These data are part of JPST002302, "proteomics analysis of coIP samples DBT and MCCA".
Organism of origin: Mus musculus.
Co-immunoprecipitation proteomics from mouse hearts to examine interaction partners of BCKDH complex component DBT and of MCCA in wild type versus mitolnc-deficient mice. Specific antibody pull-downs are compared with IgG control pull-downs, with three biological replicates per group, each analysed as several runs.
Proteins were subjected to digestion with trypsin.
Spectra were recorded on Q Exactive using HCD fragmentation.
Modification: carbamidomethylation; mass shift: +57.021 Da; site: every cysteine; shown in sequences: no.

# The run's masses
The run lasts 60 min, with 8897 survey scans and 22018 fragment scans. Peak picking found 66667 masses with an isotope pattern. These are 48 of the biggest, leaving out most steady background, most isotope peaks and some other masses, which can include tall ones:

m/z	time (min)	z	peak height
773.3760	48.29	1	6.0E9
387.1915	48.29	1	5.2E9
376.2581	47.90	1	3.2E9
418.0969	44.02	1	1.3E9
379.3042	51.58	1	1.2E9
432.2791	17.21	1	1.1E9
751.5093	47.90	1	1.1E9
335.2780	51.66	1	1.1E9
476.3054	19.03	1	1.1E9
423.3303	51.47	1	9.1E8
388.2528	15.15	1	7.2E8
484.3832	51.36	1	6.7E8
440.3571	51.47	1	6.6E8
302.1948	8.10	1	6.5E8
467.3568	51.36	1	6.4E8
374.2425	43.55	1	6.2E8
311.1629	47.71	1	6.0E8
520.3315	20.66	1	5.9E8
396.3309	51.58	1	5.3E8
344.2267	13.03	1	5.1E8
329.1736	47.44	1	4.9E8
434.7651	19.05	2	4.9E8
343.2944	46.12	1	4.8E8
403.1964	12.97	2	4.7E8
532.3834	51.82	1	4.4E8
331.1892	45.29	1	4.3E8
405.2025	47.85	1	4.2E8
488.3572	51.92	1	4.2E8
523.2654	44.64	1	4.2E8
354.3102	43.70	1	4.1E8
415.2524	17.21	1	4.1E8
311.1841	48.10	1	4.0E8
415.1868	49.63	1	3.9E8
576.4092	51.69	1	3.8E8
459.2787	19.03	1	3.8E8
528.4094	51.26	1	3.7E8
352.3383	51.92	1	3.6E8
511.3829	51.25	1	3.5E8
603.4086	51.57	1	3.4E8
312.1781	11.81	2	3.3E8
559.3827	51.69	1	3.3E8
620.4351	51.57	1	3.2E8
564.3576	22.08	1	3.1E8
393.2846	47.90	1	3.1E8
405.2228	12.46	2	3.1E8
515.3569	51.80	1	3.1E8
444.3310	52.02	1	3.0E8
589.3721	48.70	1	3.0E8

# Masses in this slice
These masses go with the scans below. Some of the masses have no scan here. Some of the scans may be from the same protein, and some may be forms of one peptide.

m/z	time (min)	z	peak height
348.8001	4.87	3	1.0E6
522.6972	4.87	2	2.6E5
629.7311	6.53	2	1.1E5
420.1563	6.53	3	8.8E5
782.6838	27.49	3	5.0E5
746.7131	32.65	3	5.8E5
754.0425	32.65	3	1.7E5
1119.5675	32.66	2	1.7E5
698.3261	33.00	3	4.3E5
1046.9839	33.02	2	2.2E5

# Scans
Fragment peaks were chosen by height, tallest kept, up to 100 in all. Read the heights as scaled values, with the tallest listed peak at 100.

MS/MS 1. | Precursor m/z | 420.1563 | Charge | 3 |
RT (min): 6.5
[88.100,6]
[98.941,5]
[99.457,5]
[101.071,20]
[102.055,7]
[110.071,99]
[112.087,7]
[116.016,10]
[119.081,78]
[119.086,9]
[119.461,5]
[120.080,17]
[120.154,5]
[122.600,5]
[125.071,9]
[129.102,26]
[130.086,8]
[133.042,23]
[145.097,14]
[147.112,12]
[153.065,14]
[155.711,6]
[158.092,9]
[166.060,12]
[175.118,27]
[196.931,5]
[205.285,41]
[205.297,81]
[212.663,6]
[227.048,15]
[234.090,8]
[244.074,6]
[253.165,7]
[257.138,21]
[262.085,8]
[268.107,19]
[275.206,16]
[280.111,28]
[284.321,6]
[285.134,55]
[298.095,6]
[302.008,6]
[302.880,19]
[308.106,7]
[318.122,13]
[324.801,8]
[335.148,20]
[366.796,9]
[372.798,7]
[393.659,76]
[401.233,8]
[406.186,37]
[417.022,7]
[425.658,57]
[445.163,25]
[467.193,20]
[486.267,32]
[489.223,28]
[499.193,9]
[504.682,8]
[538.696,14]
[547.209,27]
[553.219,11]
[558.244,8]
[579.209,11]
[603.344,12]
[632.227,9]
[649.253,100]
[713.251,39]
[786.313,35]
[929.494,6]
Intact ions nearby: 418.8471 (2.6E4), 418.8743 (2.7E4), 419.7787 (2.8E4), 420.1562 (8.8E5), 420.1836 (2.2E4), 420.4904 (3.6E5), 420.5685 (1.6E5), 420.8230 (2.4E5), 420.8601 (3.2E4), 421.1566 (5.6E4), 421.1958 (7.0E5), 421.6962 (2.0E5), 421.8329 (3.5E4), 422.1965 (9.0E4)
Call: TCFHCM[+15.9949]ACR
Probability: 0.99
Source protein: Cysteine and glycine-rich protein 3 (Csrp3, P50462)
Assignments: 110.071 -> imm(H), 112.087 -> imm(R-NH3), 120.080 -> imm(F), 133.042 -> imm(C(cam)), 158.092 -> y1-NH3, 175.118 -> y1, 234.090 -> a2, 244.074 -> b2-H2O, 262.085 -> b2, 318.122 -> y2-NH3, 335.148 -> y2, 393.659 -> y6-CH4SO++, 406.186 -> y3, 425.658 -> y6++, 445.163 -> int(CFH), 467.193 -> y7-CH4SO++, 489.223 -> y4-CH4SO, 499.193 -> y7++, 547.209 -> y8-CH4SO++, 553.219 -> y4, 579.209 -> y8++, 649.253 -> y5-CH4SO, 713.251 -> y5, 786.313 -> y6-CH4SO

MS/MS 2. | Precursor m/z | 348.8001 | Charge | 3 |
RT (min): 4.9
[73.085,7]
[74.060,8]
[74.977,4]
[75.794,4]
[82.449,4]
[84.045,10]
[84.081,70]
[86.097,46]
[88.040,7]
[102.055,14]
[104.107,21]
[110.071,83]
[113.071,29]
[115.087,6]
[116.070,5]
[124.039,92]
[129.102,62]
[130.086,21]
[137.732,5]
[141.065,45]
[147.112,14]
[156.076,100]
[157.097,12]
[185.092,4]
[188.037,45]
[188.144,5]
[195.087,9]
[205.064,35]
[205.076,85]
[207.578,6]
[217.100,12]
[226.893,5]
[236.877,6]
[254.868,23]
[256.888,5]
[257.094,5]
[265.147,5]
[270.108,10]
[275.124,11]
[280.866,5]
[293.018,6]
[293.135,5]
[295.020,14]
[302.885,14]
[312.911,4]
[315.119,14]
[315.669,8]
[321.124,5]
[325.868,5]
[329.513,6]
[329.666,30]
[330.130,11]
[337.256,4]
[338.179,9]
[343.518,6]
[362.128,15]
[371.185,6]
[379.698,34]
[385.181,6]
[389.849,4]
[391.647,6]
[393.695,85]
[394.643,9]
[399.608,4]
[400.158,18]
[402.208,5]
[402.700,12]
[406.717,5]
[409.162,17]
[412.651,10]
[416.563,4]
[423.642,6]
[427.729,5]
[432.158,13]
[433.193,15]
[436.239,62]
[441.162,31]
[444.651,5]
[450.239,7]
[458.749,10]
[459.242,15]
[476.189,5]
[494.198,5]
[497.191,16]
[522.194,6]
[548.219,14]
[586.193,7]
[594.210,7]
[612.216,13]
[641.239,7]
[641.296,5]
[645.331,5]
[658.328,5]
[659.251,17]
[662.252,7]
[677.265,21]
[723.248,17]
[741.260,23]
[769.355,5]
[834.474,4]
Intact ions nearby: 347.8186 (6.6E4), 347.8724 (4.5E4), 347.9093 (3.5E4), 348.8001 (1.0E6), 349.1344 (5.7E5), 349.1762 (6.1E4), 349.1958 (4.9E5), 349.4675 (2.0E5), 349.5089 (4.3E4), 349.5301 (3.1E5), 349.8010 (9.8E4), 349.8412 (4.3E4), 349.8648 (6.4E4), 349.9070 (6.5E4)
Call: VGM[+15.9949]EDM[+15.9949]GHH
Probability: 0.99
Source protein: Tubulointerstitial nephritis antigen-like (Tinagl1, Q99JR5)
Assignments: 84.045 -> imm(E-H2O), 88.040 -> imm(D), 102.055 -> imm(E), 110.071 -> imm(H), 129.102 -> a2, 156.076 -> y1, 157.097 -> b2, 275.124 -> y2-H2O, 293.135 -> y2, 362.128 -> y6-H2O++, 412.651 -> y7-CH4SO++, 433.193 -> y4-CH4SO, 444.651 -> y7++, 497.191 -> y4, 548.219 -> y5-CH4SO, 594.210 -> y5-H2O, 612.216 -> y5, 677.265 -> y6-CH4SO, 723.248 -> y6-H2O, 741.260 -> y6

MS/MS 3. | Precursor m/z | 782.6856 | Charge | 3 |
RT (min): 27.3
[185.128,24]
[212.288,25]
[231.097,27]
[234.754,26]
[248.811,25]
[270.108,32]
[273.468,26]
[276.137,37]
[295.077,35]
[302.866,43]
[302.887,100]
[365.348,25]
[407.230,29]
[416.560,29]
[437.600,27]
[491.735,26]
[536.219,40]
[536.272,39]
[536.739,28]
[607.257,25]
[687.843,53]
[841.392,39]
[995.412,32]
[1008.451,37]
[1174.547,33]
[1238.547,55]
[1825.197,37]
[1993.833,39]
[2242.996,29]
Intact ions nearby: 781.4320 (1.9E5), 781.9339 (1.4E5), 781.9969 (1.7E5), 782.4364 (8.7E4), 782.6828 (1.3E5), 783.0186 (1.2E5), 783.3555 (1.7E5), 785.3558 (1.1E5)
Call: M[+31.9898]MLQATGETITEDDIEELM[+15.9949]K
Probability: 0.25
Competing matches: MM[+31.9898]LQATGETITEDDIEELM[+15.9949]K - 0.15
Source protein: Troponin C, slow skeletal and cardiac muscles (Tnnc1, P19123), if the peptide is right
Assignments, taking the likeliest candidate: 276.137 -> y2-H2O, 295.077 -> b2, 407.230 -> y3, 536.219 -> b4, 536.272 -> y4, 607.257 -> b5, 995.412 -> b9, 1008.451 -> y8, 1174.547 -> y10-CH4SO, 1238.547 -> y10

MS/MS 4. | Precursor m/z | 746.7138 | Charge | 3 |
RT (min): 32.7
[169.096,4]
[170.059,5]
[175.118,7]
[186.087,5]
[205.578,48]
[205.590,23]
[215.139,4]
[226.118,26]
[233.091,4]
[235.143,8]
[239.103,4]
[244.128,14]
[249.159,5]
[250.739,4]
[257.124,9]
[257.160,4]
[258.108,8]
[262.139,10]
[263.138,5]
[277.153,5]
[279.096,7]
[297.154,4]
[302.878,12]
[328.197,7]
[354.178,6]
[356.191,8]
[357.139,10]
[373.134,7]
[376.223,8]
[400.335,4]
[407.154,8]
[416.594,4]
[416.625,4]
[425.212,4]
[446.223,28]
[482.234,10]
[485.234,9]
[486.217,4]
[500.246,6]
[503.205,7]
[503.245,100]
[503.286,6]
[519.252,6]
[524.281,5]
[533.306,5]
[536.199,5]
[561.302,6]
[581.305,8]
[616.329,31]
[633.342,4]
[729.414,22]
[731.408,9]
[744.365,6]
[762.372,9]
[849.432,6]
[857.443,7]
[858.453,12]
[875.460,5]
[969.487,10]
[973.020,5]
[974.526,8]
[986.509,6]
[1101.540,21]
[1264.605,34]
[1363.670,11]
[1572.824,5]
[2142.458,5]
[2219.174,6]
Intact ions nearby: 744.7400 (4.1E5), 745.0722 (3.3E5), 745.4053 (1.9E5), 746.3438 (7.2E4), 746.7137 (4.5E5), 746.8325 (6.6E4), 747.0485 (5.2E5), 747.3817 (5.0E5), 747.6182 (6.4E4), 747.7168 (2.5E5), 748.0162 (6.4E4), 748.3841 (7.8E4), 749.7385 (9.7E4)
Call: GSVAGGAVYLVYDQELLGPSDK
Probability: 0.99
Source protein: MICOS complex subunit MIC13 (Micos13, Q8R404)
Assignments: 186.087 -> int(AGG), 226.118 -> b3-H2O, 235.143 -> int(VY-CO), 244.128 -> b3, 249.159 -> int(YL-CO), 257.124 -> int(AGGA), 258.108 -> int(QE), 262.139 -> y2, 263.138 -> int(VY), 277.153 -> int(YL), 279.096 -> int(YD), 297.154 -> b4-H2O, 354.178 -> b5-H2O, 357.139 -> int(GPSD), 373.134 -> int(DQE), 376.223 -> int(VYL), 407.154 -> int(YDQ), 446.223 -> y4, 482.234 -> b7-H2O, 485.234 -> y5-H2O, 486.217 -> y5-NH3, 500.246 -> b7, 503.245 -> y5, 536.199 -> int(YDQE), 581.305 -> b8-H2O, 616.329 -> y6, 729.414 -> y7, 744.365 -> b9-H2O, 762.372 -> b9, 857.443 -> b10-H2O, 858.453 -> y8, 875.460 -> b10, 969.487 -> y9-NH3, 974.526 -> b11, 986.509 -> y9, 1101.540 -> y10, 1264.605 -> y11, 1363.670 -> y12

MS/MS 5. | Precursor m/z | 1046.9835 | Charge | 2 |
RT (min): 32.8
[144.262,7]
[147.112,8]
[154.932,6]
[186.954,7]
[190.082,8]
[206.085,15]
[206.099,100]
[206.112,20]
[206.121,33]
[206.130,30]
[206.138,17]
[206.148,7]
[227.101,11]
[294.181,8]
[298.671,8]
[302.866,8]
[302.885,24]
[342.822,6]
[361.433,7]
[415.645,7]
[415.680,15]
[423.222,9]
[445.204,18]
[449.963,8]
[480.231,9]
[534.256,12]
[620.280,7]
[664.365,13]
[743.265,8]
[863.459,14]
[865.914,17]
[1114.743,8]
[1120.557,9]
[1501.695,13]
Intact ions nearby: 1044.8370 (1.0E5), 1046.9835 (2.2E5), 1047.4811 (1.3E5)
Call: GSSNVFSM[+15.9949]FEQAQIQEFK
Probability: 0.90
Source protein: Myosin regulatory light chain 2, atrial isoform (Myl7, Q9QVP4)
Assignments: 147.112 -> y1, 294.181 -> y2, 423.222 -> y3, 445.204 -> b5, 534.256 -> y4-NH3, 664.365 -> y5, 863.459 -> y7, 865.914 -> y14-NH3++, 1120.557 -> y9, 1501.695 -> y12

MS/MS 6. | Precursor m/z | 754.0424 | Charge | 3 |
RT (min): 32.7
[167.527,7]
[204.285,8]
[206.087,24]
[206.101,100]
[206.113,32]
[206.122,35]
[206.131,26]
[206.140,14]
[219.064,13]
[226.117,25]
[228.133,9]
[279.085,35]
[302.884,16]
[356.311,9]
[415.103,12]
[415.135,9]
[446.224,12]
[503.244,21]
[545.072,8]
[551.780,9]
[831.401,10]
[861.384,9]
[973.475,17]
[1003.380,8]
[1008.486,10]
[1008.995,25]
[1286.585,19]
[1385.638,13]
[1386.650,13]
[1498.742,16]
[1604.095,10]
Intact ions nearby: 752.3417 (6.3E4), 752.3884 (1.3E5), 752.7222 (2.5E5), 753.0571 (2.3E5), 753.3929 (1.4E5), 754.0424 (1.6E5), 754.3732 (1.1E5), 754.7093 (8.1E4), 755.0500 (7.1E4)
Call: GSVAGGAVYLVYDQELLGPSDK, carrying a sodium ion in place of a proton (+21.982 Da) at an undetermined site
Probability: 0.40
Source protein: MICOS complex subunit MIC13 (Micos13, Q8R404), if the peptide is right
Assignments: 226.117 -> b3-H2O, 228.133 -> int(VAG), 446.224 -> y4, 503.244 -> y5, 831.401 -> y14++, 973.475 -> y18++, 1008.486 -> y9, 1008.995 -> y19++, 1286.585 -> y11, 1385.638 -> y12, 1386.650 -> y12 M+1, 1498.742 -> y13

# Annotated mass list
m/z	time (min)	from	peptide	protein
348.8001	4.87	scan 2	VGM[+15.9949]EDM[+15.9949]GHH	Tinagl1
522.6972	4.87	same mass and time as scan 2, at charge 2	VGM[+15.9949]EDM[+15.9949]GHH	Tinagl1
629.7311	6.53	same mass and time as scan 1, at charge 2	TCFHCM[+15.9949]ACR	Csrp3
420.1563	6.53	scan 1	TCFHCM[+15.9949]ACR	Csrp3
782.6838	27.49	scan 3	M[+31.9898]MLQATGETITEDDIEELM[+15.9949]K (only a guess)	Tnnc1, if the peptide is right
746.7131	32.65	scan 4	GSVAGGAVYLVYDQELLGPSDK	Micos13
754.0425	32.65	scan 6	GSVAGGAVYLVYDQELLGPSDK with a sodium ion in place of a proton (+21.982 Da); the site is not settled (only a guess)	Micos13, if the peptide is right
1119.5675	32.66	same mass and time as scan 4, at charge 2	GSVAGGAVYLVYDQELLGPSDK	Micos13
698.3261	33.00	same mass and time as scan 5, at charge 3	GSSNVFSM[+15.9949]FEQAQIQEFK	Myl7
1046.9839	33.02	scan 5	GSSNVFSM[+15.9949]FEQAQIQEFK	Myl7